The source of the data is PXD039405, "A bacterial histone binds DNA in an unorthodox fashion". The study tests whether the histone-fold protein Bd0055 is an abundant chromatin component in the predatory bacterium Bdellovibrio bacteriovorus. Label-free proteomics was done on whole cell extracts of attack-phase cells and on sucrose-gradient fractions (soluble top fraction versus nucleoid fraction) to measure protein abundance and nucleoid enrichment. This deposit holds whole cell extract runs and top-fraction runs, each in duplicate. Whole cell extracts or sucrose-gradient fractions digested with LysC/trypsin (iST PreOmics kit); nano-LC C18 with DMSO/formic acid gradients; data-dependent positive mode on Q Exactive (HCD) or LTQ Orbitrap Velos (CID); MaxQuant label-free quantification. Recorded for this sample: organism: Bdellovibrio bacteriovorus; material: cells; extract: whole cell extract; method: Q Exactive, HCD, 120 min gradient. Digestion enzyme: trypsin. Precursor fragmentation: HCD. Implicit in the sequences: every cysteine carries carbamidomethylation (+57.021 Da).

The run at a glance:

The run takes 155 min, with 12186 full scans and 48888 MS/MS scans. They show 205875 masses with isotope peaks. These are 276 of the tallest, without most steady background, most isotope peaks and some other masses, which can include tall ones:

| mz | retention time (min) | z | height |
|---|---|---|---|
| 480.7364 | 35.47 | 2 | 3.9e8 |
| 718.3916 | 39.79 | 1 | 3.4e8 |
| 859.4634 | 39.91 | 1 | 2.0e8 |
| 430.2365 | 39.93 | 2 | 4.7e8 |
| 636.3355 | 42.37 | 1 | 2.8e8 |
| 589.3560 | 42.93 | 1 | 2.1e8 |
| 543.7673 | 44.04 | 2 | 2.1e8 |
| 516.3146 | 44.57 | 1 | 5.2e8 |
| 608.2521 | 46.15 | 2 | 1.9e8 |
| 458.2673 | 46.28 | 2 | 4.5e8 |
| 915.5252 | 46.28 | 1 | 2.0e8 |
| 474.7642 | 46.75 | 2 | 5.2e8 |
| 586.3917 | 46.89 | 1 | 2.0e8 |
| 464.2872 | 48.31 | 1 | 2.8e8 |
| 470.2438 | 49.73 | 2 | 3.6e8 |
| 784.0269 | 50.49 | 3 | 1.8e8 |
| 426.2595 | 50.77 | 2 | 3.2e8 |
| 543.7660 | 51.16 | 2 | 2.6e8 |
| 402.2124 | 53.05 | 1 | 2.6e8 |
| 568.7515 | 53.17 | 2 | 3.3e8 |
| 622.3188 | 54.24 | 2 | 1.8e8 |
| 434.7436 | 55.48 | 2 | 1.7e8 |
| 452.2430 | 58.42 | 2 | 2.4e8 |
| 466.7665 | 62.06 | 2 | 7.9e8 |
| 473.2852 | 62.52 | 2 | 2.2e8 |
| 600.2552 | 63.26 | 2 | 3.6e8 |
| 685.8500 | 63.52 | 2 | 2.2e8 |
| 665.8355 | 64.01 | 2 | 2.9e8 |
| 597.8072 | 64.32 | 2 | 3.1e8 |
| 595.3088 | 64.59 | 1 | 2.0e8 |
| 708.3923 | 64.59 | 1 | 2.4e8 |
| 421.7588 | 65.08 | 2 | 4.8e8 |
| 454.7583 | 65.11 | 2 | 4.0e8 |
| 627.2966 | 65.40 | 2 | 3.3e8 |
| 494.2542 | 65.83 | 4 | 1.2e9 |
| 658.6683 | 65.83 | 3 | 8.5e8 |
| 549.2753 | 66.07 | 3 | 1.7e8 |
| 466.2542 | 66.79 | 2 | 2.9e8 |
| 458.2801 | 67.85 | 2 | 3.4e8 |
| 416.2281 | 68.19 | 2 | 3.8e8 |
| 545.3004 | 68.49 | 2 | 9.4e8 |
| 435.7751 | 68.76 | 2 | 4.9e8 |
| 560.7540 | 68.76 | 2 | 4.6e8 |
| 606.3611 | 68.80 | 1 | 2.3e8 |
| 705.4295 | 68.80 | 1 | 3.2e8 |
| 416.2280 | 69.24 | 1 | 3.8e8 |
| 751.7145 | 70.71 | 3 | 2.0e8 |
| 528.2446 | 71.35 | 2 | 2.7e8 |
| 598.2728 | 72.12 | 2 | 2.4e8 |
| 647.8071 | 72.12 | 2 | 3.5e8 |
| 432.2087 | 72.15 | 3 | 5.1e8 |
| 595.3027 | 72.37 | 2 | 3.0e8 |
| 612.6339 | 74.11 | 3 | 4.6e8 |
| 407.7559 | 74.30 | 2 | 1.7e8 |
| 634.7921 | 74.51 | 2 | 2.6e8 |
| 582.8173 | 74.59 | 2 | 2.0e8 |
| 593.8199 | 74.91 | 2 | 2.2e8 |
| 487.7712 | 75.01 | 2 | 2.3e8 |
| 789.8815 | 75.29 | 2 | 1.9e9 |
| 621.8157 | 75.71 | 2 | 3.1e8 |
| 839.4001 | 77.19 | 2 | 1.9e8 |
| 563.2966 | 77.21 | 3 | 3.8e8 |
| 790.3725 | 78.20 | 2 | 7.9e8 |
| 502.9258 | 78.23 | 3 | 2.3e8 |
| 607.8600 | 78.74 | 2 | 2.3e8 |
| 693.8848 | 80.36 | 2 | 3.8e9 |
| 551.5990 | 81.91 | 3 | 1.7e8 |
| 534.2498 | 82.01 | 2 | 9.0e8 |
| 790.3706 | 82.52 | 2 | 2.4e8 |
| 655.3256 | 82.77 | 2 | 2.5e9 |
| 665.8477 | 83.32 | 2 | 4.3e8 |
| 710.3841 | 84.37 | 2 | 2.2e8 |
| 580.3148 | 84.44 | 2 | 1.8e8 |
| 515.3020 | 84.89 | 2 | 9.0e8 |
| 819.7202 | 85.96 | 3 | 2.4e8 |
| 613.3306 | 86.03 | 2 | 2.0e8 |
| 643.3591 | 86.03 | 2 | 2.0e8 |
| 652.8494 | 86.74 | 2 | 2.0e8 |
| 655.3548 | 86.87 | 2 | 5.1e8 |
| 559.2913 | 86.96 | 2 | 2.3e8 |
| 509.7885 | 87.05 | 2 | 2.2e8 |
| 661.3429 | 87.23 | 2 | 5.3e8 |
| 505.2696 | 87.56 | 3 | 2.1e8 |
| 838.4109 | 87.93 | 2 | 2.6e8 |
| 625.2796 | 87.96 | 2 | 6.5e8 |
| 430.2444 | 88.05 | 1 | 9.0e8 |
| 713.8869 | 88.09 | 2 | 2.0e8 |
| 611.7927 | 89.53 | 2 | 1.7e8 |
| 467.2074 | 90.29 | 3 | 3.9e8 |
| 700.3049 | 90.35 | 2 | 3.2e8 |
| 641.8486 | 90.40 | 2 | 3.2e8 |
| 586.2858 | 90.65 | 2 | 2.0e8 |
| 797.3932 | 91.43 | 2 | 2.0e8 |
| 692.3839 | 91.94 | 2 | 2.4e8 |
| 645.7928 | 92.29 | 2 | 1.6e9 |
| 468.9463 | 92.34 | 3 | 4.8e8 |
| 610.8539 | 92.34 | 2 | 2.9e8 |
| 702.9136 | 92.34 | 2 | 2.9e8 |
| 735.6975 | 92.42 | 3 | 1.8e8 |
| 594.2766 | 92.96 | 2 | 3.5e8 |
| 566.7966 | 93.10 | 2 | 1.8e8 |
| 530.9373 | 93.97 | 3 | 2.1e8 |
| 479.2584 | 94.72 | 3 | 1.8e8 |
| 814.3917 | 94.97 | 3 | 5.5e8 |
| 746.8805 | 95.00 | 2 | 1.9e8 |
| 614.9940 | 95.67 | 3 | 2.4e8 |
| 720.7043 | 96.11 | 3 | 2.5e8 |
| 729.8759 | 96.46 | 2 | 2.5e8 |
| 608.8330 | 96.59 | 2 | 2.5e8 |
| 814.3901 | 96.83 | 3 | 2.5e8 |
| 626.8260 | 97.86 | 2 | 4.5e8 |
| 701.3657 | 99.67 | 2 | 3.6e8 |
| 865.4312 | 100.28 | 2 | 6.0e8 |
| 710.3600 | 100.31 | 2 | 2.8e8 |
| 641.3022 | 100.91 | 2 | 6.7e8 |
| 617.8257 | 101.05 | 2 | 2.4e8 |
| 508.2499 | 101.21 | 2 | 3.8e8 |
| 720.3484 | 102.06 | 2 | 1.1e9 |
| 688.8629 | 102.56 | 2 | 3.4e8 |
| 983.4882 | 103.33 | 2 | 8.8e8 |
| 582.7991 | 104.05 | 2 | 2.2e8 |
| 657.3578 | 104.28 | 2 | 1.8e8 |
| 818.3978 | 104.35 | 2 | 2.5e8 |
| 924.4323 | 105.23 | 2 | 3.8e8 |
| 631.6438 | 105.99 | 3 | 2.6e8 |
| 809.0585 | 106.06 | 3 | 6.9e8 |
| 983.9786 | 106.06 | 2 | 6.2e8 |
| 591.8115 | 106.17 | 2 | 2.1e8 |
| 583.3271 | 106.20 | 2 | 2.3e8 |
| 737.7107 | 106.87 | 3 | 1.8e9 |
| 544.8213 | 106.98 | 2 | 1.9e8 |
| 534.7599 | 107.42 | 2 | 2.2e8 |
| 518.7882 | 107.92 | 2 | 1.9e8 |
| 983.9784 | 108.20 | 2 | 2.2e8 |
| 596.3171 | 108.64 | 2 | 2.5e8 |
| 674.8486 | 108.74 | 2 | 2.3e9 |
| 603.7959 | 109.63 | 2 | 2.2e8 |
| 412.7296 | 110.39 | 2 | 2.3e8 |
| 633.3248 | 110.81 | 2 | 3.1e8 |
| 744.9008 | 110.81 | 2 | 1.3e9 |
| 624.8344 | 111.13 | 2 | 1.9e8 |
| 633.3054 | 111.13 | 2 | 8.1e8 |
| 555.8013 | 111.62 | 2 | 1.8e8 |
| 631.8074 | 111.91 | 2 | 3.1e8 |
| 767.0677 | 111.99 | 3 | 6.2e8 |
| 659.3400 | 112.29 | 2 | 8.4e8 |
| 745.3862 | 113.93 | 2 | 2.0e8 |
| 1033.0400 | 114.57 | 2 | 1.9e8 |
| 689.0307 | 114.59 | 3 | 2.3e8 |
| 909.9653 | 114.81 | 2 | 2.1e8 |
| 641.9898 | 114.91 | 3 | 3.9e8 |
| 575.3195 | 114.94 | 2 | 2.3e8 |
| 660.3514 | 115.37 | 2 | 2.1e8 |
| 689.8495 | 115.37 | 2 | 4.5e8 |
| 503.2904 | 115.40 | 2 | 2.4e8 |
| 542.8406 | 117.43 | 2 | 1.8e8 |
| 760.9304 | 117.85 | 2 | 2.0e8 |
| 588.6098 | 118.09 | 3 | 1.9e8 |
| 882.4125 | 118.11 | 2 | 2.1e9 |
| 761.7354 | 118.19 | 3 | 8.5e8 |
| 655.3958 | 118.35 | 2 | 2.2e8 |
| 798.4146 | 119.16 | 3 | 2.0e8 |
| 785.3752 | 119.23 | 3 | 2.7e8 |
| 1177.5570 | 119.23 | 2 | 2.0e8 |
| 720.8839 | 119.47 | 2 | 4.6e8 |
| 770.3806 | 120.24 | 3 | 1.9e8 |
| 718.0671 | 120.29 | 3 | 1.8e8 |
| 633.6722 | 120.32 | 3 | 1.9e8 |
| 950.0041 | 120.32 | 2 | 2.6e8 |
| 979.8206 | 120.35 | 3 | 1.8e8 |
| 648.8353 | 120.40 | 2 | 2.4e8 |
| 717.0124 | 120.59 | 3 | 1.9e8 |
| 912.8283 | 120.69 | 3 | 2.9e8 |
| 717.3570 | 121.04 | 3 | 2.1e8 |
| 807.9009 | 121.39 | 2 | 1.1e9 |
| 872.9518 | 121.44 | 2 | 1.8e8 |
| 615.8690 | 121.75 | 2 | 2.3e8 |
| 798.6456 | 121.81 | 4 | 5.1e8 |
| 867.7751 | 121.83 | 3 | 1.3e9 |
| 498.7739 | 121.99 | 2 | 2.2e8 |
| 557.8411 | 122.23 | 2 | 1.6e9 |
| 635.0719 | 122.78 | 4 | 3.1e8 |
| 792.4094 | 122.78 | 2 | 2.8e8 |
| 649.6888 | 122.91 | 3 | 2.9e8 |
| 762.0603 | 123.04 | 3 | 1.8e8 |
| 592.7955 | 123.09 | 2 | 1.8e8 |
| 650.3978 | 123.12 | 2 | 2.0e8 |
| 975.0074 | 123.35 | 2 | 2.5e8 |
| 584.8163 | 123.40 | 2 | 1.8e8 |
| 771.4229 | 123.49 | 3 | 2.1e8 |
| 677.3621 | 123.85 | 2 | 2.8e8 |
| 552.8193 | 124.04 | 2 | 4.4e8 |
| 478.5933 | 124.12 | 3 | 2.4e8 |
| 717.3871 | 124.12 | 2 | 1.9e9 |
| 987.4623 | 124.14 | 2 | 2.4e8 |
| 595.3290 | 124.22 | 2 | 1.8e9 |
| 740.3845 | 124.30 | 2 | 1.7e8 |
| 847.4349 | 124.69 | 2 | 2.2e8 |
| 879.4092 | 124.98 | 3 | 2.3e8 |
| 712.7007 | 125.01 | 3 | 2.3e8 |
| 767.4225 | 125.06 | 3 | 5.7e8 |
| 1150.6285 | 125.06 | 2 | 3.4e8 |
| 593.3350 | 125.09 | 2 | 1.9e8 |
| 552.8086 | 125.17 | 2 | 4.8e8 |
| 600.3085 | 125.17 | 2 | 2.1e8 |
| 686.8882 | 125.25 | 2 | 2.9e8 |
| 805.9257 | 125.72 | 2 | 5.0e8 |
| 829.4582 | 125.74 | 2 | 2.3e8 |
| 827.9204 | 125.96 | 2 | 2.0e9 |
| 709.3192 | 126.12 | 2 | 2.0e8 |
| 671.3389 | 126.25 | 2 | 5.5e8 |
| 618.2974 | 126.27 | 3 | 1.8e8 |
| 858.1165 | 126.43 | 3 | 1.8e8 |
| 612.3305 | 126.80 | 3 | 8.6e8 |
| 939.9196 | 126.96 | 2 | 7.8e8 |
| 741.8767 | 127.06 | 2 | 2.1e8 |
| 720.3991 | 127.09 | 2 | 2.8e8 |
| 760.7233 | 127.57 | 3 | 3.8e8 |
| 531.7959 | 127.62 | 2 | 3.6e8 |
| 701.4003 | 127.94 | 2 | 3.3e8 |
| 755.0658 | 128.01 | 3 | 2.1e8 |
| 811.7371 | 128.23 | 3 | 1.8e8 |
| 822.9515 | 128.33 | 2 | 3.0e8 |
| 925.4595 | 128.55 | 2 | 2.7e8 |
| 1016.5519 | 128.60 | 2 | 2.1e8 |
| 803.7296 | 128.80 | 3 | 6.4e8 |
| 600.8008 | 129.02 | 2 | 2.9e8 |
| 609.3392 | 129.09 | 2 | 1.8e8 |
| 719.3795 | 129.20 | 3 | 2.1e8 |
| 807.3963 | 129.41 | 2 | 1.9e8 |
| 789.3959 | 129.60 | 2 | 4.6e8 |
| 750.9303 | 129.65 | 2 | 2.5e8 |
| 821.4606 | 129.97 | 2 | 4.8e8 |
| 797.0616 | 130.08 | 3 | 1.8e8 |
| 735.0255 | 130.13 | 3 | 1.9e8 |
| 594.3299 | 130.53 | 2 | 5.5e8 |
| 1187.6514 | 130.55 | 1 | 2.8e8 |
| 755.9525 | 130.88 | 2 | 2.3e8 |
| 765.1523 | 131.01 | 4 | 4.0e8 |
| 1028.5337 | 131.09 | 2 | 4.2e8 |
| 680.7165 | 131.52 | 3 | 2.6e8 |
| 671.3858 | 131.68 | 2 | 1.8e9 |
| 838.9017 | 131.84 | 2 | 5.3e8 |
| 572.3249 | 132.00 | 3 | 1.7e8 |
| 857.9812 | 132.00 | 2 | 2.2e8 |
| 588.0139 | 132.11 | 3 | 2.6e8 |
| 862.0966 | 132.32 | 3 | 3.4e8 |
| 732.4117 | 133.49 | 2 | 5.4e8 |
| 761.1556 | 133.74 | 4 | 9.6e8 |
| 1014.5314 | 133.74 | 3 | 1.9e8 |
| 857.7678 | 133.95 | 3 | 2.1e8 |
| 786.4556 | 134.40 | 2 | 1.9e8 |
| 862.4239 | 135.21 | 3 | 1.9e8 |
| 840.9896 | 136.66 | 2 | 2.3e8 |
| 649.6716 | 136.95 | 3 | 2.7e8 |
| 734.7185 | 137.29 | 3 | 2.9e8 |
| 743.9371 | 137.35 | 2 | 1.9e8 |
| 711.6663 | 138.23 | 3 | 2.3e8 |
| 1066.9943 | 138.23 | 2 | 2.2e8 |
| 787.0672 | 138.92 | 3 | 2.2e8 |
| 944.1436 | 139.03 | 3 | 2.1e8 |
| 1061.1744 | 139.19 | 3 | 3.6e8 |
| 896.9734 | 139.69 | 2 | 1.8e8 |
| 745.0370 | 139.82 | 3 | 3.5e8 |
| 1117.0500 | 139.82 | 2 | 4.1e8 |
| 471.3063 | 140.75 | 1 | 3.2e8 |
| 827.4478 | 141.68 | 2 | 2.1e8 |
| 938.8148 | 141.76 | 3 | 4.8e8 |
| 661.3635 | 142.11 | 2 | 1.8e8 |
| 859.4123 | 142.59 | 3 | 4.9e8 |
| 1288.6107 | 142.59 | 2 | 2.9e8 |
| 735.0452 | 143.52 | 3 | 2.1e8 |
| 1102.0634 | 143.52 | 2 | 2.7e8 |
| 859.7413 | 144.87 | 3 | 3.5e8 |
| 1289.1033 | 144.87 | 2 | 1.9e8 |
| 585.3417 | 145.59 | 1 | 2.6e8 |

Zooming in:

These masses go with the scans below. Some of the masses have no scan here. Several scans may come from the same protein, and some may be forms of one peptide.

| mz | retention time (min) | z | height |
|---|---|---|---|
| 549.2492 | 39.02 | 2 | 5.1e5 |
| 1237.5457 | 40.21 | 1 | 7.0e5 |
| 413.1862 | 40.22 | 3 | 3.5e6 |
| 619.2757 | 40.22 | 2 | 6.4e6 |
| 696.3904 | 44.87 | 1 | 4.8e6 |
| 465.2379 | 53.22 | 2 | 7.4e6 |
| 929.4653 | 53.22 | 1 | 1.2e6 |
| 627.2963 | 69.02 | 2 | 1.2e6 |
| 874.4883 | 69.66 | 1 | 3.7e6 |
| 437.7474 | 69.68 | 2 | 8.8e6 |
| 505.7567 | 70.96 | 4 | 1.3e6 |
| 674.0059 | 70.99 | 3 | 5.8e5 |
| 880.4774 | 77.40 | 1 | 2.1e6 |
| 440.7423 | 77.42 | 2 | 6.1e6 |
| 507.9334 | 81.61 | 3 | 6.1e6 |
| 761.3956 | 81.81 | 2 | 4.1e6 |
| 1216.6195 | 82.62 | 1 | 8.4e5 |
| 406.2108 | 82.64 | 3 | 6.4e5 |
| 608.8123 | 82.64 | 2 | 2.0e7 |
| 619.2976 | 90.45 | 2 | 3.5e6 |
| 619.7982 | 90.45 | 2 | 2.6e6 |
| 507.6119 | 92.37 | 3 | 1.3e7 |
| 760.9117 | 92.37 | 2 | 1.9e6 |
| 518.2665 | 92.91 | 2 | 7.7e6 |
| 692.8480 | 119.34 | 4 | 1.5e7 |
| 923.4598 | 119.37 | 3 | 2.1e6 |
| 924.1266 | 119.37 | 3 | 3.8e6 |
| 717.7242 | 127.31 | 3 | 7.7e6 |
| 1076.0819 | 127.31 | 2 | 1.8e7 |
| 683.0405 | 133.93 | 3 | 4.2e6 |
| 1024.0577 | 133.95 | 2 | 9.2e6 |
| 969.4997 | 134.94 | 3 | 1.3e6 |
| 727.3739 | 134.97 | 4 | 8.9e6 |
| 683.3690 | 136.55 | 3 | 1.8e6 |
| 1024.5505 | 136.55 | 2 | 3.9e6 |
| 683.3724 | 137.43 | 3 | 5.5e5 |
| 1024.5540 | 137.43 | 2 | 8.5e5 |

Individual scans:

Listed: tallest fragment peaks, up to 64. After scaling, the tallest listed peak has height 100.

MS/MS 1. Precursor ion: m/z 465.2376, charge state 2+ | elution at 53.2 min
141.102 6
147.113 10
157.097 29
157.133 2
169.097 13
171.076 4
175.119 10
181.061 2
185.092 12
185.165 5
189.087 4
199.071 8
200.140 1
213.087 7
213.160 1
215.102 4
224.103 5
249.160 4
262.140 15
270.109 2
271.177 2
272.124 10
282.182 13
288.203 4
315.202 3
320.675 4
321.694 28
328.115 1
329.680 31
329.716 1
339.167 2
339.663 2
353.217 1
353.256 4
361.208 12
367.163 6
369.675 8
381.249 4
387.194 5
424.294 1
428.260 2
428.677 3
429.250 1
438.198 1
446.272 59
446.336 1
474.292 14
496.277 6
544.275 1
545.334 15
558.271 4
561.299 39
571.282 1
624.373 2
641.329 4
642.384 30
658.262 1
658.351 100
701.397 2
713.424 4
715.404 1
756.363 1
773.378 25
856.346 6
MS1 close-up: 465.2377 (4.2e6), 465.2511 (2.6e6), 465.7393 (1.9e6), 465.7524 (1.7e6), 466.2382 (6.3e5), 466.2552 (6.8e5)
Proposed sequence: GVDPDGTLR
How sure: 99%
Close rivals: none
Fragment matches:
157.097: b2
175.119: y1
185.092: internal DP-CO
213.087: internal DP
215.102: internal VD
270.109: internal PDG
271.177: y2-NH3
272.124: b3
288.203: y2
320.675: y6-H2O++
328.115: internal DPD
329.680: y6++
387.194: y7++
428.260: y4-H2O
429.250: y4-NH3
446.272: y4
544.275: y5-NH3
561.299: y5
641.329: y6-NH3
658.351: y6
773.378: y7
Apparently also in the isolation window: ESAPALVDK, 2+, precursor 465.25. Ions: y1 147.113, y2 262.140, y3 361.208, y4 474.292, y6 642.384, y7 713.424

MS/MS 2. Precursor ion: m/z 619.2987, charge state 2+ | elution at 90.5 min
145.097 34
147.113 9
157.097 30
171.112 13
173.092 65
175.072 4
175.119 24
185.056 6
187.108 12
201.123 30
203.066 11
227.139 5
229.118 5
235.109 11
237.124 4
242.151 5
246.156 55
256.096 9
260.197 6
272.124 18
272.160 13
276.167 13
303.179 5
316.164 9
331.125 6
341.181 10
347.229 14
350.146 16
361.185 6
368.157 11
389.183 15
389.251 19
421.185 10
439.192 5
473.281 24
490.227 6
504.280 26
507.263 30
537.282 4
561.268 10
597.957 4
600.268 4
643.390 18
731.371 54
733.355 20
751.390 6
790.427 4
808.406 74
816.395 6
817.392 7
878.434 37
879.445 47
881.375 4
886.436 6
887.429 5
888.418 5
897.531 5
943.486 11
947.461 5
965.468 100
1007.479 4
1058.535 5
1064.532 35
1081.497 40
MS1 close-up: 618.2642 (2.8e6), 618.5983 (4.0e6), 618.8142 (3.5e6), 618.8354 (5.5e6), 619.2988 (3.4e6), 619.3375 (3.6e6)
Proposed sequence: GVDSAGMLCSLK
How sure: 99%
Close rivals: none
Fragment matches:
147.113: y1
157.097: b2
260.197: y2
272.124: b3
331.125: internal DSAG
347.229: y3
507.263: y4
751.390: y6
808.406: y7
879.445: y8
1081.497: y10

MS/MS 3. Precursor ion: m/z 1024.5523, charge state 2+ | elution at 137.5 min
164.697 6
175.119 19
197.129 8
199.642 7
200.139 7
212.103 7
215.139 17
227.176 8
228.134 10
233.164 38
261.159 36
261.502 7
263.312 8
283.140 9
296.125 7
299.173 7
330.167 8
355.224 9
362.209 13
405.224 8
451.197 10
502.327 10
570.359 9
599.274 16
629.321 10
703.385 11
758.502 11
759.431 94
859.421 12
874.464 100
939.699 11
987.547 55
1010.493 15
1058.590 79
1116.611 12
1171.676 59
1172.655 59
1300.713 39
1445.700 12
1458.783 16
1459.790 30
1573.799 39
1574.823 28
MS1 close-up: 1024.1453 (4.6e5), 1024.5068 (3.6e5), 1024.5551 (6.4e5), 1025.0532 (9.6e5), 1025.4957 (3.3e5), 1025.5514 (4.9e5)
Proposed sequence: FITLDGTEIALN[Deamidated]GAELTIR
How sure: 99%
Close rivals: none
Fragment matches:
175.119: y1
197.129: internal IT-H2O
215.139: internal IT
233.164: a2
261.159: b2
330.167: internal TLD
362.209: b3
502.327: y4
629.321: b6-H2O
759.431: y7
859.421: b8-H2O
874.464: y8
987.547: y9
1058.590: y10
1171.676: y11
1300.713: y12
1458.783: y14
1573.799: y15

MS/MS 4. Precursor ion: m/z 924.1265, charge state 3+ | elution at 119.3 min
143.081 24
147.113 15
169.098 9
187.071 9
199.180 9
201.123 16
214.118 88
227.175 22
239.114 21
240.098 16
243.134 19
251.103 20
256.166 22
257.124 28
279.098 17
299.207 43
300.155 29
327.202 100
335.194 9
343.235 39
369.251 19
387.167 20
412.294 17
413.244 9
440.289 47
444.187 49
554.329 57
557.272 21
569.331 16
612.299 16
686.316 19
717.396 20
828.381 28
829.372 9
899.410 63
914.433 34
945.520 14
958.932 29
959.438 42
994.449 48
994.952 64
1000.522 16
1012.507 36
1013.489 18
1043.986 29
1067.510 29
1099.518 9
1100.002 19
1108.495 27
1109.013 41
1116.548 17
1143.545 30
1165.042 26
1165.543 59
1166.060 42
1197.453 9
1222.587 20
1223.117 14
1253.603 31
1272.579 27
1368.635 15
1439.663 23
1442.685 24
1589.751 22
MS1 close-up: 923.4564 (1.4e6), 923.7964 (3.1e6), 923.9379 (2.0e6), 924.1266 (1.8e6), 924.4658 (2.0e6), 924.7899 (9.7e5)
Proposed sequence: AAALILEVAGGEAYADHHDFYPNPVK with an M+2 precursor
How sure: 99%
Close rivals: none
Fragment matches:
143.081: b2
147.113: y1
214.118: b3
256.166: internal AAL
299.207: a4
300.155: internal EVA
327.202: b4
343.235: y3
369.251: internal AALI
412.294: a5
440.289: b5
554.329: y5
717.396: y6
828.381: y14-H2O++
958.932: y17++
959.438: y17++ M+1
994.449: y18++
994.952: y18++ M+1
1043.986: y19++
1099.518: y9-NH3
1100.002: y20-NH3++
1108.495: y20++
1116.548: y9
1165.042: y21++
1165.543: y21++ M+1
1253.603: y10
1368.635: y11
1439.663: y12

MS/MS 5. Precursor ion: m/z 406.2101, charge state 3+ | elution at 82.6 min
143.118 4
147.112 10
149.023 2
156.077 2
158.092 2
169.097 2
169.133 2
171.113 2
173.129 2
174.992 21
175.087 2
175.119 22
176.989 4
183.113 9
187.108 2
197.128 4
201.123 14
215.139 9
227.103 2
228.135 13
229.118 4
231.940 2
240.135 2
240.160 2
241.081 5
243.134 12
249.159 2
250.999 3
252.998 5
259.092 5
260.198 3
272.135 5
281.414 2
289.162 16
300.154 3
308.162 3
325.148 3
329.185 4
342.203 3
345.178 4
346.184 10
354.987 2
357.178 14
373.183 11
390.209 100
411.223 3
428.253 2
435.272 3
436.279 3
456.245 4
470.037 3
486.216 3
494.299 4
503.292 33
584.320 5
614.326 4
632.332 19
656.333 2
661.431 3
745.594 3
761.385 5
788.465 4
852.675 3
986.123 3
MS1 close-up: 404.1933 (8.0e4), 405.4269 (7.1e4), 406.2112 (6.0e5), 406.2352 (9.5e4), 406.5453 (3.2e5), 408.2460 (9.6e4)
Proposed sequence: GGLEVEEITNR
How sure: 99%
Close rivals: none
Fragment matches:
143.118: internal GL-CO
158.092: y1-NH3
171.113: internal GL
175.119: y1
197.128: internal IT-H2O
201.123: internal EV-CO
215.139: internal IT
228.135: b3
229.118: internal EV
241.081: internal EE-H2O
243.134: internal LE
259.092: internal EE
272.135: y2-NH3
289.162: y2
300.154: internal GLE
308.162: y5-NH3++
329.185: a4
342.203: internal LEV
357.178: b4
373.183: y3-NH3
390.209: y3
428.253: a5
456.245: b5
503.292: y4
614.326: y5-H2O
632.332: y5
761.385: y6

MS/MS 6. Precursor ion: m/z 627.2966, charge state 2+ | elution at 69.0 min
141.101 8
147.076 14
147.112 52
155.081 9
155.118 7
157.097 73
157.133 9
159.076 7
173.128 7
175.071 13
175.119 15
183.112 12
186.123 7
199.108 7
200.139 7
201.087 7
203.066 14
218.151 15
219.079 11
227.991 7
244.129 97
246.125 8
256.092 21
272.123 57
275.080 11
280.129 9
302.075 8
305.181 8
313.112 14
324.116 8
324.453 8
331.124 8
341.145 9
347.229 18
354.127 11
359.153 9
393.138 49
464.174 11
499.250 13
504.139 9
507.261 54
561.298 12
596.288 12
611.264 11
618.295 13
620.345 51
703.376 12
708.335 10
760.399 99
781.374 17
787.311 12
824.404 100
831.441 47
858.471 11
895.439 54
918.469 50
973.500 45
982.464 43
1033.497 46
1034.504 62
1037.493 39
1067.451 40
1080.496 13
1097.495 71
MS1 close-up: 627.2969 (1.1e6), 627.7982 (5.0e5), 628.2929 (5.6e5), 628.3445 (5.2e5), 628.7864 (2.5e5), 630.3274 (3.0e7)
Compared with scan 2, this peptide measures about 16.00 Da heavier. Recurring here: scan 2's b2, b3, y1, y3 and y4. Moved by the same mass: that scan's y7 to 824.404, y8 to 895.439, y10 to 1097.495.
Proposed sequence: GVDSAGM[Oxidation]LCSLK
How sure: 99%
Close rivals: none
Fragment matches:
147.112: y1
157.097: b2
159.076: internal SA
175.071: internal DS-CO
203.066: internal DS
244.129: a3
272.123: b3
331.124: internal DSAG
341.145: b4-H2O
347.229: y3
359.153: b4
507.261: y4
618.295: parent-H2O++
620.345: y5
703.376: y6-CH4SO
760.399: y7-CH4SO
824.404: y7
831.441: y8-CH4SO
895.439: y8
918.469: y9-CH4SO
982.464: y9
1033.497: y10-CH4SO
1097.495: y10

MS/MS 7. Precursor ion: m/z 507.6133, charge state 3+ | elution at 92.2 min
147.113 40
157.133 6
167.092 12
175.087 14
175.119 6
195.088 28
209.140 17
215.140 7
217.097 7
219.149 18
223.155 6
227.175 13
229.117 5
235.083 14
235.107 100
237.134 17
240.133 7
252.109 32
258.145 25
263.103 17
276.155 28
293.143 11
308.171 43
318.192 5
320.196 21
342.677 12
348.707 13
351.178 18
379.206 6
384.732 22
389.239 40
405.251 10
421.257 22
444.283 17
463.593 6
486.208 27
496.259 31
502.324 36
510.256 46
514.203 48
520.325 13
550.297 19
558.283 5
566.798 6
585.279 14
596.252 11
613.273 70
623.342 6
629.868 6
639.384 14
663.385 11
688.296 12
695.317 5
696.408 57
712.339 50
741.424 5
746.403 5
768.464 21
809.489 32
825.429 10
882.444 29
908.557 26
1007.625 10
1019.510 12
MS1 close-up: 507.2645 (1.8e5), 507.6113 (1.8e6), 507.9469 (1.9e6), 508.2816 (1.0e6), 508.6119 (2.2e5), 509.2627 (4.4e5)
Proposed sequence: DFNHVVIGHILEK
How sure: 99%
Close rivals: none
Fragment matches:
147.113: y1
167.092: internal GH-CO
195.088: internal GH
209.140: internal HV-CO
227.175: internal IL
235.107: a2
237.134: internal HV
252.109: internal NH
258.145: y2-H2O
263.103: b2
276.155: y2
308.171: internal IGH
320.196: y5++
348.707: y6++
351.178: internal NHV
389.239: y3
405.251: y7++
421.257: internal IGHI
486.208: a4
502.324: y4
510.256: b9++
514.203: b4
558.283: b10-NH3++
566.798: b10++
585.279: a5
596.252: b5-NH3
613.273: b5
623.342: b11++
629.868: y11++
639.384: y5
695.317: b6-NH3
696.408: y6
712.339: b6
809.489: y7
825.429: b7
882.444: b8
908.557: y8
1007.625: y9
1019.510: b9

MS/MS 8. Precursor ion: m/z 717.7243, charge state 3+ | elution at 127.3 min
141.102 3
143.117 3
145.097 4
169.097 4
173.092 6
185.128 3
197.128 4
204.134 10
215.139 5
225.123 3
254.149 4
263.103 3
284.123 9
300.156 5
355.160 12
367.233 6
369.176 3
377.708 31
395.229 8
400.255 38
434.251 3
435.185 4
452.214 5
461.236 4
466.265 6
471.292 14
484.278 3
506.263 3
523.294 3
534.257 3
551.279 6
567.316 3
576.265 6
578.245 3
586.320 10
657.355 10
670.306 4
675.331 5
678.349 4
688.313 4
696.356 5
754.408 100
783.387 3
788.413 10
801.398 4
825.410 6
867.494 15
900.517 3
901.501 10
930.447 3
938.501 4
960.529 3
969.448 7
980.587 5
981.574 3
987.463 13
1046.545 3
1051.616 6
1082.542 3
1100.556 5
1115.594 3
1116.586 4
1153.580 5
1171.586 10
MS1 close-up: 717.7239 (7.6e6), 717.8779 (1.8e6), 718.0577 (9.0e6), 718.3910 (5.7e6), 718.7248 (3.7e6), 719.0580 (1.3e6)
Proposed sequence: ELGLATESEGIAILPADAPVGK
How sure: 99%
Close rivals: none
Fragment matches:
141.102: internal PA-CO
145.097: internal AT-CO
169.097: internal PA
173.092: internal AT
185.128: internal LA
197.128: internal PV
204.134: y2
215.139: a2
225.123: b2-H2O
254.149: internal PVG
284.123: internal PAD
300.156: b3
355.160: internal PADA
377.708: y8++
395.229: b4-H2O
400.255: y4
434.251: y9++
452.214: internal PADAP
466.265: b5-H2O
471.292: y5
484.278: b5
551.279: internal PADAPV
567.316: b6-H2O
586.320: y6
657.355: y7
696.356: b7-H2O
754.408: y8
783.387: b8-H2O
801.398: b8
867.494: y9
930.447: b9
969.448: b10-H2O
980.587: y10
987.463: b10
1051.616: y11
1082.542: b11-H2O
1100.556: b11
1153.580: b12-H2O
1171.586: b12

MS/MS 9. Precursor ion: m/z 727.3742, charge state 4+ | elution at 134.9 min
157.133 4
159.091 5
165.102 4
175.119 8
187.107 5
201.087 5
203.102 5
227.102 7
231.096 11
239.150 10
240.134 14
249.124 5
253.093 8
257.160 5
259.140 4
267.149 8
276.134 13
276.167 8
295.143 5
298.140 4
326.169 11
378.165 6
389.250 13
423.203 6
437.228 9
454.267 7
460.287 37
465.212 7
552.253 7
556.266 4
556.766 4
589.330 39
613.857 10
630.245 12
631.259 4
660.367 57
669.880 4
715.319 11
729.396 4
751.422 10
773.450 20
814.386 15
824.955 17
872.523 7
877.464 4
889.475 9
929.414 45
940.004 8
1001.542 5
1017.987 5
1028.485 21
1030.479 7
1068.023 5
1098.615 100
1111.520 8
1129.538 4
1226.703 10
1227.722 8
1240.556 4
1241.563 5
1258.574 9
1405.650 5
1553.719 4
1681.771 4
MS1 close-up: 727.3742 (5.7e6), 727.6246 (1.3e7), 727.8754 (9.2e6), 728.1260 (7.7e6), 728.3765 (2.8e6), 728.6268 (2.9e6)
Proposed sequence: WLHDYVDVTEFFQKPEVLAEALTR
How sure: 99%
Close rivals: none
Fragment matches:
159.091: immonium W
175.119: y1
201.087: internal AE
203.102: internal TE-CO
227.102: internal PE
231.096: internal TE
253.093: internal HD
257.160: internal QK
259.140: y2-NH3
267.149: internal FF-CO
276.134: internal FQ
276.167: y2
295.143: internal FF
326.169: internal PEV
378.165: internal DYV
389.250: y3
423.203: internal FFQ
437.228: b3
454.267: internal KPEV
460.287: y4
465.212: b7++
552.253: b4
556.266: b9-H2O++
556.766: b9-H2O++ M+1
589.330: y5
613.857: y11++
660.367: y6
715.319: b5
751.422: y13++
773.450: y7
814.386: b6
824.955: y14++
872.523: y8
889.475: y15++
929.414: b7
940.004: y16++
1017.987: b16++
1028.485: b8
1098.615: y10
1111.520: b9-H2O
1129.538: b9
1226.703: y11
1240.556: b10-H2O
1241.563: b10-H2O M+1
1258.574: b10
1405.650: b11

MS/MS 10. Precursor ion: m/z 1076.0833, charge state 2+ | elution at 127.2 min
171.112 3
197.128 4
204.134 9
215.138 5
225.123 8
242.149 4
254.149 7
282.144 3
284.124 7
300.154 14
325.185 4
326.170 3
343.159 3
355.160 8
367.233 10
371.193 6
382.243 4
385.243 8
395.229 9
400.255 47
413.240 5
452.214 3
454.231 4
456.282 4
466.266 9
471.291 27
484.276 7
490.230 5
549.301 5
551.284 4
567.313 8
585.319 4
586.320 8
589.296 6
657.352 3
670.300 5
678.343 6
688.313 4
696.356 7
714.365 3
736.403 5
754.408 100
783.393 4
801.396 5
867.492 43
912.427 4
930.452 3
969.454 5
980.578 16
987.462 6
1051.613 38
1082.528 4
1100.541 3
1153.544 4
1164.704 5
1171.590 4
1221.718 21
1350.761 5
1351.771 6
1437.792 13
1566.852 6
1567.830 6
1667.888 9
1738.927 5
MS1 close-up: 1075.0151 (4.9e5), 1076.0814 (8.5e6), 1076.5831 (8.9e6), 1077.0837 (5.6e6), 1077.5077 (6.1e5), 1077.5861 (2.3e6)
The same neutral mass as scan 8, at another charge and at about the same time. The peaks in common include that scan's y4, y5, y6, y7, y8, y9, y10 and y11.
Proposed sequence: ELGLATESEGIAILPADAPVGK
How sure: 99%
Close rivals: none
Fragment matches:
171.112: internal LG
197.128: internal PV
204.134: y2
215.138: a2
225.123: b2-H2O
242.149: internal GLA
254.149: internal PVG
282.144: b3-H2O
284.124: internal PAD
300.154: b3
325.185: internal APVG
355.160: internal PADA
371.193: internal EGIA
382.243: y4-H2O
385.243: a4
395.229: b4-H2O
400.255: y4
413.240: b4
452.214: internal PADAP
456.282: a5
466.266: b5-H2O
471.291: y5
484.276: b5
551.284: internal PADAPV
567.313: b6-H2O
585.319: b6
586.320: y6
657.352: y7
696.356: b7-H2O
714.365: b7
736.403: y8-H2O
754.408: y8
783.393: b8-H2O
801.396: b8
867.492: y9
912.427: b9-H2O
969.454: b10-H2O
980.578: y10
987.462: b10
1051.613: y11
1082.528: b11-H2O
1100.541: b11
1164.704: y12
1171.590: b12
1221.718: y13
1350.761: y14
1351.771: y14 M+1
1437.792: y15
1566.852: y16
1667.888: y17
1738.927: y18

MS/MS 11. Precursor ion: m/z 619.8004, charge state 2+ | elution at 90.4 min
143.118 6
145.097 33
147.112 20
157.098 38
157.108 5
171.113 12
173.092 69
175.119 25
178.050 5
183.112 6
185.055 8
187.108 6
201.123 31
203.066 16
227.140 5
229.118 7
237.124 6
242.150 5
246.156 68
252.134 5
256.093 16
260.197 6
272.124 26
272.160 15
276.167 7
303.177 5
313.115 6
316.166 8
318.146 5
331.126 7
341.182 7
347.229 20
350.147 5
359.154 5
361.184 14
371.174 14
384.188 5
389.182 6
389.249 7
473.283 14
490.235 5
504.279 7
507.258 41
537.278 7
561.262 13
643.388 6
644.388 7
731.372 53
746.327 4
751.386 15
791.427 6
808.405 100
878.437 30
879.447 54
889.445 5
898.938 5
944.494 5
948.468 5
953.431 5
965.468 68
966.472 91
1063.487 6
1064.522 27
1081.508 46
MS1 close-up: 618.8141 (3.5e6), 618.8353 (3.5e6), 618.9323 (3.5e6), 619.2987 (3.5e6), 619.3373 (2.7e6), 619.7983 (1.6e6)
Proposed sequence: GVDSAGMLCSLK with an M+1 precursor
How sure: 99%
Close rivals: none
Fragment matches:
147.112: y1
157.098: b2
183.112: internal SL-H2O
185.055: internal DS-H2O
201.123: internal SL
203.066: internal DS
260.197: y2
272.124: b3
331.126: internal DSAG
347.229: y3
359.154: b4
490.235: y4-NH3
507.258: y4
751.386: y6
808.405: y7
879.447: y8
948.468: y9-H2O
966.472: y9
1063.487: y10-H2O
1081.508: y10

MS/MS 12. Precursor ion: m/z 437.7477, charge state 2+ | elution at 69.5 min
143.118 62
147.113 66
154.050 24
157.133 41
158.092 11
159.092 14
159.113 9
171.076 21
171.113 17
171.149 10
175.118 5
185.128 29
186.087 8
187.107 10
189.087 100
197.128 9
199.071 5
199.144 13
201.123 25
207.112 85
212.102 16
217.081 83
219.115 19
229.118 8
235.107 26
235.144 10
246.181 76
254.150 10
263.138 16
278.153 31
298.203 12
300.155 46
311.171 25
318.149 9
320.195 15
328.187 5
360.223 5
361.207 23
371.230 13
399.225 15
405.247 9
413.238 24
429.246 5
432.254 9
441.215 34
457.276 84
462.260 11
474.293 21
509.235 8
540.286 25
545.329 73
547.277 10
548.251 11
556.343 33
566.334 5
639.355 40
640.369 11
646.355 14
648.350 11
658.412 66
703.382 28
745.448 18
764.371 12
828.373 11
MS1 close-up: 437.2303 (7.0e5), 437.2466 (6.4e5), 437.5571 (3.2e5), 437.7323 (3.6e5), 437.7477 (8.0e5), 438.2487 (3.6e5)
Proposed sequence: SEIALDVK
How sure: 99%
Close rivals: none
Fragment matches:
147.113: y1
189.087: a2
199.071: b2-H2O
217.081: b2
246.181: y2
300.155: internal ALD
328.187: internal LDV
361.207: y3
399.225: internal ALDV
413.238: internal IALD
474.293: y4
545.329: y5
658.412: y6

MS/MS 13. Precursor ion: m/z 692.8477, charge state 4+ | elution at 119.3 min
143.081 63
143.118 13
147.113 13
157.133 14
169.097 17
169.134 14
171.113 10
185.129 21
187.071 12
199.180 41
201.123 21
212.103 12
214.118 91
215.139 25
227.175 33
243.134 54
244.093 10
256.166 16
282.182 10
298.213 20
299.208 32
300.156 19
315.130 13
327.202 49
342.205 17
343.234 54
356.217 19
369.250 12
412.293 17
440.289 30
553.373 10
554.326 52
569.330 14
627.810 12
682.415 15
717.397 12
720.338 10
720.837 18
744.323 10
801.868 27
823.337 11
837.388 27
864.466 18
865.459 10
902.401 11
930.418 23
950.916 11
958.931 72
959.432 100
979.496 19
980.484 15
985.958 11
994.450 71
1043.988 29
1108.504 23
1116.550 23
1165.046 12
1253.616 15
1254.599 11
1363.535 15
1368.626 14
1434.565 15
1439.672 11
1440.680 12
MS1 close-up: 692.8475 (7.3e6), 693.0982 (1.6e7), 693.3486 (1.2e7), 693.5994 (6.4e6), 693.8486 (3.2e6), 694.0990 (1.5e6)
Proposed sequence: AAALILEVAGGEAYADHHDFYPNPVK
How sure: 99%
Close rivals: none
Fragment matches:
143.081: b2
143.118: internal VA-CO
147.113: y1
157.133: internal AL-CO
171.113: internal VA
185.129: internal AL
187.071: internal GE
199.180: internal LI-CO
212.103: internal PN
214.118: b3
215.139: internal LE-CO
227.175: internal LI
243.134: internal LE
244.093: internal GGE
256.166: internal AAL
298.213: internal ALI
299.208: a4
300.156: internal EVA
315.130: internal AGGE
327.202: b4
342.205: internal LEV
343.234: y3
356.217: internal ILE
369.250: internal AALI
412.293: a5
440.289: b5
553.373: b6
554.326: y5
682.415: b7
717.397: y6
720.338: y12++
801.868: y13++
837.388: y14++
864.466: y7
930.418: y16++
958.931: y17++
959.432: y17++ M+1
979.496: y8
994.450: y18++
1043.988: y19++
1108.504: y20++
1116.550: y9
1165.046: y21++
1253.616: y10
1368.626: y11
1439.672: y12
1440.680: y12 M+1

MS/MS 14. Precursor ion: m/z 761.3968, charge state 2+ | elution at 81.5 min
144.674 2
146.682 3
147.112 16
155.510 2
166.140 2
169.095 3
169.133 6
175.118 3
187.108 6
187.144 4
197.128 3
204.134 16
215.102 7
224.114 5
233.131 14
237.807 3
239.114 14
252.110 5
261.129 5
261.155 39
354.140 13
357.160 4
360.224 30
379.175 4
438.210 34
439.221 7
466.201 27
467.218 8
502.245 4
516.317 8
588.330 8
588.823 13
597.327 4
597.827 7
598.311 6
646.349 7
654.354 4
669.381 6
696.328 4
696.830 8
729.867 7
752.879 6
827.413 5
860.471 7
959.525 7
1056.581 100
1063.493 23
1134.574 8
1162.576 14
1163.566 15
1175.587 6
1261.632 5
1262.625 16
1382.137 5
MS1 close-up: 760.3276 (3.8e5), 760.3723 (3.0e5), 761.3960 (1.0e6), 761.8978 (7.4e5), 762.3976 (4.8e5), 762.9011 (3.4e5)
Proposed sequence: DVNHPVCLAGVVGGK
How sure: 99%
Close rivals: none
Fragment matches:
147.112: y1
169.133: internal PV-CO
187.108: a2
197.128: internal PV
204.134: y2
215.102: b2
224.114: internal NH-CO
252.110: internal NH
261.155: y3
357.160: internal PVC
360.224: y4
438.210: a4
466.201: b4
516.317: y6
588.823: y12-NH3++
597.327: y12++
654.354: y13++
752.879: parent-NH3++
860.471: y9
959.525: y10
1056.581: y11
1063.493: b10
1134.574: a11
1162.576: b11
1261.632: b12

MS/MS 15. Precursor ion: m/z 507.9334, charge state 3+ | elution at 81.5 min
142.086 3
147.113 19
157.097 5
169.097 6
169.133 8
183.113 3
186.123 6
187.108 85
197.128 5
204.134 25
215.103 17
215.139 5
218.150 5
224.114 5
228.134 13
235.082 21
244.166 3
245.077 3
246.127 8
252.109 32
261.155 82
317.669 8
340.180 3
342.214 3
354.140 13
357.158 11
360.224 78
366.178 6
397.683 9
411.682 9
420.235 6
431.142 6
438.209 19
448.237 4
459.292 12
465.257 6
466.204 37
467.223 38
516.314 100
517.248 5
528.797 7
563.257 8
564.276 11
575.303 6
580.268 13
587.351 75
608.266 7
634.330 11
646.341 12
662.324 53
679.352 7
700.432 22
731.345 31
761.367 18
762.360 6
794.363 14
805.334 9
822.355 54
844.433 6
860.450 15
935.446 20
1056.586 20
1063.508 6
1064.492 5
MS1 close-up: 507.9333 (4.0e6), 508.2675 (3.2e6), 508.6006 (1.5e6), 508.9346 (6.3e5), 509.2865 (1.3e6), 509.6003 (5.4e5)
The same neutral mass as scan 14, at another charge and at about the same time. The peaks in common include scan 14's b4, b10, y1, y2, y3, y4, y6 and y11.
Proposed sequence: DVNHPVCLAGVVGGK
How sure: 99%
Close rivals: none
Fragment matches:
147.113: y1
157.097: internal GV
169.133: internal PV-CO
186.123: y2-H2O
187.108: a2
197.128: internal PV
204.134: y2
215.103: b2
224.114: internal NH-CO
228.134: internal AGV
252.109: internal NH
261.155: y3
342.214: y4-H2O
357.158: internal PVC
360.224: y4
411.682: b7++
438.209: a4
459.292: y5
466.204: b4
516.314: y6
528.797: y11++
563.257: b5
587.351: y7
634.330: a6
662.324: b6
700.432: y8
794.363: a7
805.334: b7-NH3
822.355: b7
935.446: b8
1056.586: y11
1063.508: b10

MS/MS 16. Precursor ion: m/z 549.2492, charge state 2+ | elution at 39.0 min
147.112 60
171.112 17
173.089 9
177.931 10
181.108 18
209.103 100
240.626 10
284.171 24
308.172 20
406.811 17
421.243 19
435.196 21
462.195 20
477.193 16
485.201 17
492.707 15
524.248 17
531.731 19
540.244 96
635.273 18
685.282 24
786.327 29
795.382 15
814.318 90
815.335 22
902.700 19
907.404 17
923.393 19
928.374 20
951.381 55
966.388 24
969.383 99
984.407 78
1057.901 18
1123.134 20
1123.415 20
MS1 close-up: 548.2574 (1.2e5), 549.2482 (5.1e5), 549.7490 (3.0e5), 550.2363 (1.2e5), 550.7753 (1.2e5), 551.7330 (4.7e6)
Proposed sequence: LGYEAEEHK with a sodium ion in place of a proton (+21.982 Da); the site is not settled
How sure: 90%
Close rivals: none
Fragment matches:
147.112: y1
171.112: b2
284.171: y2
485.201: b4
492.707: y8++
524.248: y4-H2O
540.244: parent-H2O++
685.282: b6
786.327: a7
814.318: b7
951.381: b8
966.388: y8-H2O
984.407: y8

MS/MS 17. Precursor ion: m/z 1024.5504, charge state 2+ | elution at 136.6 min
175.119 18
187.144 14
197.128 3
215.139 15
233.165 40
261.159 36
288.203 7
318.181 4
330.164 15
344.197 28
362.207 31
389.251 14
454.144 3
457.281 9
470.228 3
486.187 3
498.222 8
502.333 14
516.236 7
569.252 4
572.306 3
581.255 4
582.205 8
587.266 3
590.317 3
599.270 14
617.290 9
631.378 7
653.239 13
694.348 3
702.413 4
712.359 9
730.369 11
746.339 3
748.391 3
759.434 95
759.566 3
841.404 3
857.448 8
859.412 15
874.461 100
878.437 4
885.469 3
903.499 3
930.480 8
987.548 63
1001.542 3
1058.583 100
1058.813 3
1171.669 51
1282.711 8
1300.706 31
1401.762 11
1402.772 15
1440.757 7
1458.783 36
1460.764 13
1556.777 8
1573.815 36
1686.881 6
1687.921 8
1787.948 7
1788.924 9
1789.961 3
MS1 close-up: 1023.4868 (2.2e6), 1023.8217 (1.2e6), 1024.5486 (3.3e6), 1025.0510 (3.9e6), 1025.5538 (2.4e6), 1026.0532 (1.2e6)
The same precursor as scan 3. The peaks in common include that scan's y7, y8, y9, y10, y11, y12, y14 and y15.
Proposed sequence: FITLDGTEIALN[Deamidated]GAELTIR
How sure: 99%
Close rivals: none
Fragment matches:
175.119: y1
187.144: internal IT-CO
197.128: internal IT-H2O
215.139: internal IT
233.165: a2
261.159: b2
288.203: y2
330.164: internal TLD
344.197: b3-H2O
362.207: b3
389.251: y3
457.281: b4-H2O
502.333: y4
572.306: b5-H2O
590.317: b5
631.378: y5
702.413: y6
730.369: b7-H2O
748.391: b7
759.434: y7
857.448: y8-NH3
859.412: b8-H2O
874.461: y8
885.469: y17-H2O++
987.548: y9
1058.583: y10
1171.669: y11
1282.711: y12-H2O
1300.706: y12
1401.762: y13
1402.772: y13 M+1
1440.757: y14-H2O
1458.783: y14
1556.777: y15-NH3
1573.815: y15
1686.881: y16
1787.948: y17

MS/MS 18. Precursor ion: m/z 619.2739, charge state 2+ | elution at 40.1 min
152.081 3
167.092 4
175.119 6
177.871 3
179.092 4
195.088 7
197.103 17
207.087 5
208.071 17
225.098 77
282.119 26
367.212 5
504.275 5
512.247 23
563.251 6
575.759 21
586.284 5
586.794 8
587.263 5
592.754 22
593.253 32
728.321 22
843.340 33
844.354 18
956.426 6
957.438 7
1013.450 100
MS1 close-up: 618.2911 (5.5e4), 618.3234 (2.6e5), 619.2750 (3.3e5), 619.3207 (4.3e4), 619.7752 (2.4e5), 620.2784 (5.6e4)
Proposed sequence: SHGIDTDSSYR
How sure: 99%
Close rivals: none
Fragment matches:
167.092: internal HG-CO
175.119: y1
195.088: internal HG
197.103: a2
207.087: b2-H2O
225.098: b2
282.119: b3
512.247: y4
575.759: y10++
728.321: y6
843.340: y7
956.426: y8
957.438: y8 M+1
1013.450: y9

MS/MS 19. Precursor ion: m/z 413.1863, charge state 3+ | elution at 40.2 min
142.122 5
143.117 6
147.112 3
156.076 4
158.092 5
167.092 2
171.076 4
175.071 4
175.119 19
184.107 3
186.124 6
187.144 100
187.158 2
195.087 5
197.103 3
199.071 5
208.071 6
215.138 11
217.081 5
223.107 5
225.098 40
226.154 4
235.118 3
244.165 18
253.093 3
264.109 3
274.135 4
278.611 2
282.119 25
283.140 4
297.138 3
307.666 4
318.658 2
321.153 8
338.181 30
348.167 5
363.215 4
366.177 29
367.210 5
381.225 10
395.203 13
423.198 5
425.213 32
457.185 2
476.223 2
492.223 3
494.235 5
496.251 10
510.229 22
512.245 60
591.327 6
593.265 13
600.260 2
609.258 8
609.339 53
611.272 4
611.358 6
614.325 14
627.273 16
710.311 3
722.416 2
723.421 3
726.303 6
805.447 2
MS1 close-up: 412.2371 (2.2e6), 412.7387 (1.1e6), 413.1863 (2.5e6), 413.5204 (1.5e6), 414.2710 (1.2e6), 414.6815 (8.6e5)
The same neutral mass as scan 18, at another charge and at about the same time. Shared peaks include scan 18's b2, b3, y1 and y4.
Proposed sequence: SHGIDTDSSYR
How sure: 99%
Close rivals: none
Fragment matches:
158.092: y1-NH3
167.092: internal HG-CO
175.071: internal SS
175.119: y1
195.087: internal HG
197.103: a2
199.071: internal DT-H2O
217.081: internal DT
225.098: b2
264.109: b3-H2O
282.119: b3
297.138: b6-H2O++
321.153: y2-NH3
338.181: y2
367.210: a4
395.203: b4
423.198: internal HGID
425.213: y3
492.223: b5-H2O
494.235: y4-H2O
510.229: b5
512.245: y4
593.265: b6-H2O
609.258: y5-H2O
611.272: b6
627.273: y5
710.311: y6-H2O
726.303: b7

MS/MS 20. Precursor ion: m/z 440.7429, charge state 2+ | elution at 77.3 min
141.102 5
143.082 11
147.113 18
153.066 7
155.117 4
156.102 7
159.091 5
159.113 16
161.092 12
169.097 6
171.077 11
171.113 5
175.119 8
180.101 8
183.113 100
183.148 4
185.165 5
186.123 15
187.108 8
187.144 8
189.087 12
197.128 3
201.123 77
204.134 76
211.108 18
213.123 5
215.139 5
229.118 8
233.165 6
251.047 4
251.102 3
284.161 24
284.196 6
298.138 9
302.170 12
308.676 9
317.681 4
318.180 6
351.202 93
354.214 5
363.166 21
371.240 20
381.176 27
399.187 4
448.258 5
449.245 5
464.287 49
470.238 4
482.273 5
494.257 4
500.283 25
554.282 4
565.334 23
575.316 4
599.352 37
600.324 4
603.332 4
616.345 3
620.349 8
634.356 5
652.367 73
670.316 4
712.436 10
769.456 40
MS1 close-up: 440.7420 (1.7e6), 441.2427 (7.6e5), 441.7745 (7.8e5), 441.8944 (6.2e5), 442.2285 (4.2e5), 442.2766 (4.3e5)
Proposed sequence: EVSTLFGK
How sure: 99%
Close rivals: none
Fragment matches:
147.113: y1
161.092: internal ST-CO
171.077: internal ST-H2O
186.123: y2-H2O
187.108: y2-NH3
187.144: internal TL-CO
189.087: internal ST
197.128: internal TL-H2O
201.123: a2
204.134: y2
211.108: b2-H2O
215.139: internal TL
229.118: b2
284.161: internal STL-H2O
298.138: b3-H2O
302.170: internal STL
317.681: y6-H2O++
318.180: internal LFG
351.202: y3
399.187: b4-H2O
464.287: y4
565.334: y5
634.356: y6-H2O
652.367: y6

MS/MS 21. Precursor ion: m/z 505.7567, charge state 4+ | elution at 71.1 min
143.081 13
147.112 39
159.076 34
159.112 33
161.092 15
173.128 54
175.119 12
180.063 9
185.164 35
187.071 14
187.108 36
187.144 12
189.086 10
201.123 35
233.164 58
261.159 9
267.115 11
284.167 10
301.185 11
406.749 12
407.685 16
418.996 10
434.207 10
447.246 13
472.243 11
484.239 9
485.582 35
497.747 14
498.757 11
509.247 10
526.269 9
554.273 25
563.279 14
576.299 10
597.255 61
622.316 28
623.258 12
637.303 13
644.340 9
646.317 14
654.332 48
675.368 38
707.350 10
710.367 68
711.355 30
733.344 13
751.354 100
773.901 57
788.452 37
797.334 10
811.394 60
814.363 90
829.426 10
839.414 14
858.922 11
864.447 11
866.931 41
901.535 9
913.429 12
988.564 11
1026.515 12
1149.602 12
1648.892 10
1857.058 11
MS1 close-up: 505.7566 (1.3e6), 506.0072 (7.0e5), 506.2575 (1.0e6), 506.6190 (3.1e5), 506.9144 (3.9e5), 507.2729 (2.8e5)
Proposed sequence: VSTGEGVVHQIVCGAQNHK
How sure: 99%
Close rivals: none
Fragment matches:
147.112: y1
159.112: a2
187.108: b2
407.685: y7++
497.747: b10++
509.247: y4-NH3
526.269: y4
637.303: y6-NH3
646.317: y11++
654.332: y6
773.901: y14++
797.334: y7-NH3
814.363: y7
866.931: y16++
913.429: y8
1026.515: y9

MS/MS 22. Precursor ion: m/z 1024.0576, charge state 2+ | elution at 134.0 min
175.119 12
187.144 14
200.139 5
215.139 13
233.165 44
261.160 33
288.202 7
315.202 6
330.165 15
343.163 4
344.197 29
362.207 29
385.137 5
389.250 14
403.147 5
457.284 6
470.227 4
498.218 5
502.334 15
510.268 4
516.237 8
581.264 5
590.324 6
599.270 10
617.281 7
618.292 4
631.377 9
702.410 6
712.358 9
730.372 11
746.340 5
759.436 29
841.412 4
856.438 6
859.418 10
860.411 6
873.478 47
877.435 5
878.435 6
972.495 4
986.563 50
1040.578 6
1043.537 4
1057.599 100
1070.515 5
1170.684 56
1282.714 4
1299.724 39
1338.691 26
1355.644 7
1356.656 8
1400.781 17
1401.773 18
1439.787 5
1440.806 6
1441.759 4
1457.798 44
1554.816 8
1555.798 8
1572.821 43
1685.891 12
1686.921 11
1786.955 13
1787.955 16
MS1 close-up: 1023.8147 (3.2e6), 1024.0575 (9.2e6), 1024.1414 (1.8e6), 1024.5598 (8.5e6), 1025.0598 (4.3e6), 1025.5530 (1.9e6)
Compared with scan 17, the neutral mass is about 0.99 Da lighter. Recurring here: scan 17's b5, y1, y2, y3, y4, y5, y6 and y7. Shifted by that mass: scan 17's y8 to 873.478, y9 to 986.563, y10 to 1057.599, y11 to 1170.684, y12 to 1299.724.
Proposed sequence: FITLDGTEIALNGAELTIR
How sure: 99%
Close rivals: none
Fragment matches:
175.119: y1
187.144: internal IT-CO
215.139: internal IT
233.165: a2
261.160: b2
288.202: y2
330.165: internal TLD
344.197: b3-H2O
362.207: b3
389.250: y3
403.147: internal DGTE
457.284: b4-H2O
502.334: y4
590.324: b5
631.377: y5
702.410: y6
730.372: b7-H2O
759.436: y7
859.418: b8-H2O
873.478: y8
877.435: b8
972.495: b9-H2O
986.563: y9
1040.578: y10-NH3
1043.537: b10-H2O
1057.599: y10
1170.684: y11
1299.724: y12
1400.781: y13
1401.773: y13 M+1
1439.787: y14-H2O
1457.798: y14
1554.816: y15-H2O
1555.798: y15-NH3
1572.821: y15
1685.891: y16
1786.955: y17
1787.955: y17 M+1

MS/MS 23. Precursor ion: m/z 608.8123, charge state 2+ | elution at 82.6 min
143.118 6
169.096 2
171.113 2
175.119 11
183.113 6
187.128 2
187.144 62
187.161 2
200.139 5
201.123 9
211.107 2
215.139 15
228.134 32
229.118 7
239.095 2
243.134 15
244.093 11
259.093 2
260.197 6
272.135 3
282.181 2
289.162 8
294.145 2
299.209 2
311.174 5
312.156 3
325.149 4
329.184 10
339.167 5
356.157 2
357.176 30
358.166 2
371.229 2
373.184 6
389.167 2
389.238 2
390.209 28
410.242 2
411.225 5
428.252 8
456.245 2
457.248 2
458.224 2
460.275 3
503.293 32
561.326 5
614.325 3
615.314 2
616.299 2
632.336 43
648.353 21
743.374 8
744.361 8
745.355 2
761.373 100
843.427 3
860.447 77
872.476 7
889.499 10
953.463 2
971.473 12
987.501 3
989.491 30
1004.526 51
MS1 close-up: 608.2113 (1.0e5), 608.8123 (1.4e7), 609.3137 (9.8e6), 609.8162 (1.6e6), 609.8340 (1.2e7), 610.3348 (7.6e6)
The same neutral mass as scan 5, at another charge and at about the same time. Recurring here: that scan's b4, b5, y1, y2, y3, y4, y5 and y6.
Proposed sequence: GGLEVEEITNR
How sure: 99%
Close rivals: none
Fragment matches:
143.118: internal GL-CO
171.113: internal GL
175.119: y1
187.144: internal IT-CO
200.139: a3
201.123: internal EV-CO
211.107: internal EV-H2O
215.139: internal IT
228.134: b3
229.118: internal EV
243.134: internal LE
259.093: internal EE
272.135: y2-NH3
289.162: y2
329.184: a4
339.167: b4-H2O
357.176: b4
373.184: y3-NH3
390.209: y3
428.252: a5
456.245: b5
458.224: internal EITN
503.293: y4
614.325: y5-H2O
615.314: y5-NH3
632.336: y5
743.374: y6-H2O
761.373: y6
843.427: y7-NH3
860.447: y7
971.473: y8-H2O
989.491: y8

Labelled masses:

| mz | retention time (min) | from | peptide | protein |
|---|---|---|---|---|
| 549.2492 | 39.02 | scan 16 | LGYEAEEHK and a sodium ion in place of a proton (+21.982 Da), position not fixed by the fragments | pheT |
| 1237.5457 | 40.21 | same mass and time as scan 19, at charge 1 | SHGIDTDSSYR | pheT |
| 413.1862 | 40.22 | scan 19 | SHGIDTDSSYR | pheT |
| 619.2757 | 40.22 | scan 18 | SHGIDTDSSYR | pheT |
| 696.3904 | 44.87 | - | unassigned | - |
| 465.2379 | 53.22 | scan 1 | GVDPDGTLR | pheT |
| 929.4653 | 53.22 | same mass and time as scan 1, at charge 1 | GVDPDGTLR | pheT |
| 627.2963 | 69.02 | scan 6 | GVDSAGM[Oxidation]LCSLK | pheT |
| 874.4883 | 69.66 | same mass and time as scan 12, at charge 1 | SEIALDVK | pheT |
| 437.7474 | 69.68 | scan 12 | SEIALDVK | pheT |
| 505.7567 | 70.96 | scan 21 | VSTGEGVVHQIVCGAQNHK | pheT |
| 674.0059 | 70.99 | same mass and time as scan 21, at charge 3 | VSTGEGVVHQIVCGAQNHK | pheT |
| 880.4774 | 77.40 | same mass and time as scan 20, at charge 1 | EVSTLFGK | pheT |
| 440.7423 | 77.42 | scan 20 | EVSTLFGK | pheT |
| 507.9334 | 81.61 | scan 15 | DVNHPVCLAGVVGGK | pheT |
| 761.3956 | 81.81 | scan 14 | DVNHPVCLAGVVGGK | pheT |
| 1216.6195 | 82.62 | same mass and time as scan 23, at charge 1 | GGLEVEEITNR | pheT |
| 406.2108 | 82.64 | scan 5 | GGLEVEEITNR | pheT |
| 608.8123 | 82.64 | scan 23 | GGLEVEEITNR | pheT |
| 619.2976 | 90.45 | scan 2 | GVDSAGMLCSLK | pheT |
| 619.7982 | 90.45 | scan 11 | GVDSAGMLCSLK with an M+1 precursor | pheT |
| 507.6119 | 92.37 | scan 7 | DFNHVVIGHILEK | pheT |
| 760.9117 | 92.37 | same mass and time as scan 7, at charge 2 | DFNHVVIGHILEK | pheT |
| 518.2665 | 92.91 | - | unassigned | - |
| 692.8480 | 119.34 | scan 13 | AAALILEVAGGEAYADHHDFYPNPVK | pheT |
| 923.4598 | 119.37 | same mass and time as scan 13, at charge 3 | AAALILEVAGGEAYADHHDFYPNPVK | pheT |
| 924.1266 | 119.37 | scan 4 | AAALILEVAGGEAYADHHDFYPNPVK with an M+2 precursor | pheT |
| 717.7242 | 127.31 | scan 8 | ELGLATESEGIAILPADAPVGK | pheT |
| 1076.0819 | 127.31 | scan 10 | ELGLATESEGIAILPADAPVGK | pheT |
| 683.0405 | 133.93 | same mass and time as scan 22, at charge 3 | FITLDGTEIALNGAELTIR | pheT |
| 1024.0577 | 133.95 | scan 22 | FITLDGTEIALNGAELTIR | pheT |
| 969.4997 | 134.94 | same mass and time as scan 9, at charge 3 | WLHDYVDVTEFFQKPEVLAEALTR | pheT |
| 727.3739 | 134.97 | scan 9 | WLHDYVDVTEFFQKPEVLAEALTR | pheT |
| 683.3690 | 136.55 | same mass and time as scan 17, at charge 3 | FITLDGTEIALN[Deamidated]GAELTIR | pheT |
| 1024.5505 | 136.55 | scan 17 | FITLDGTEIALN[Deamidated]GAELTIR | pheT |
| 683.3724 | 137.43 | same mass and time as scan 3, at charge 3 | FITLDGTEIALN[Deamidated]GAELTIR | pheT |
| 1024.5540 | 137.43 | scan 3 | FITLDGTEIALN[Deamidated]GAELTIR | pheT |

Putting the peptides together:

- Scans 1, 2, 3, 4, 5, 6, 7, 8, 9, 10, 11, 12, 13, 14, 15, 16, 17, 18, 19, 20, 21, 22 and 23: 14 peptides of Phenylalanine--tRNA ligase beta subunit (pheT, Q6MMJ1). These scans cover residues 7-41, 44-56, 70-88, 115-148, 181-188, 206-213, 292-325, 354-364, 368-376, 381-406 and 421-429 of its 813 residues.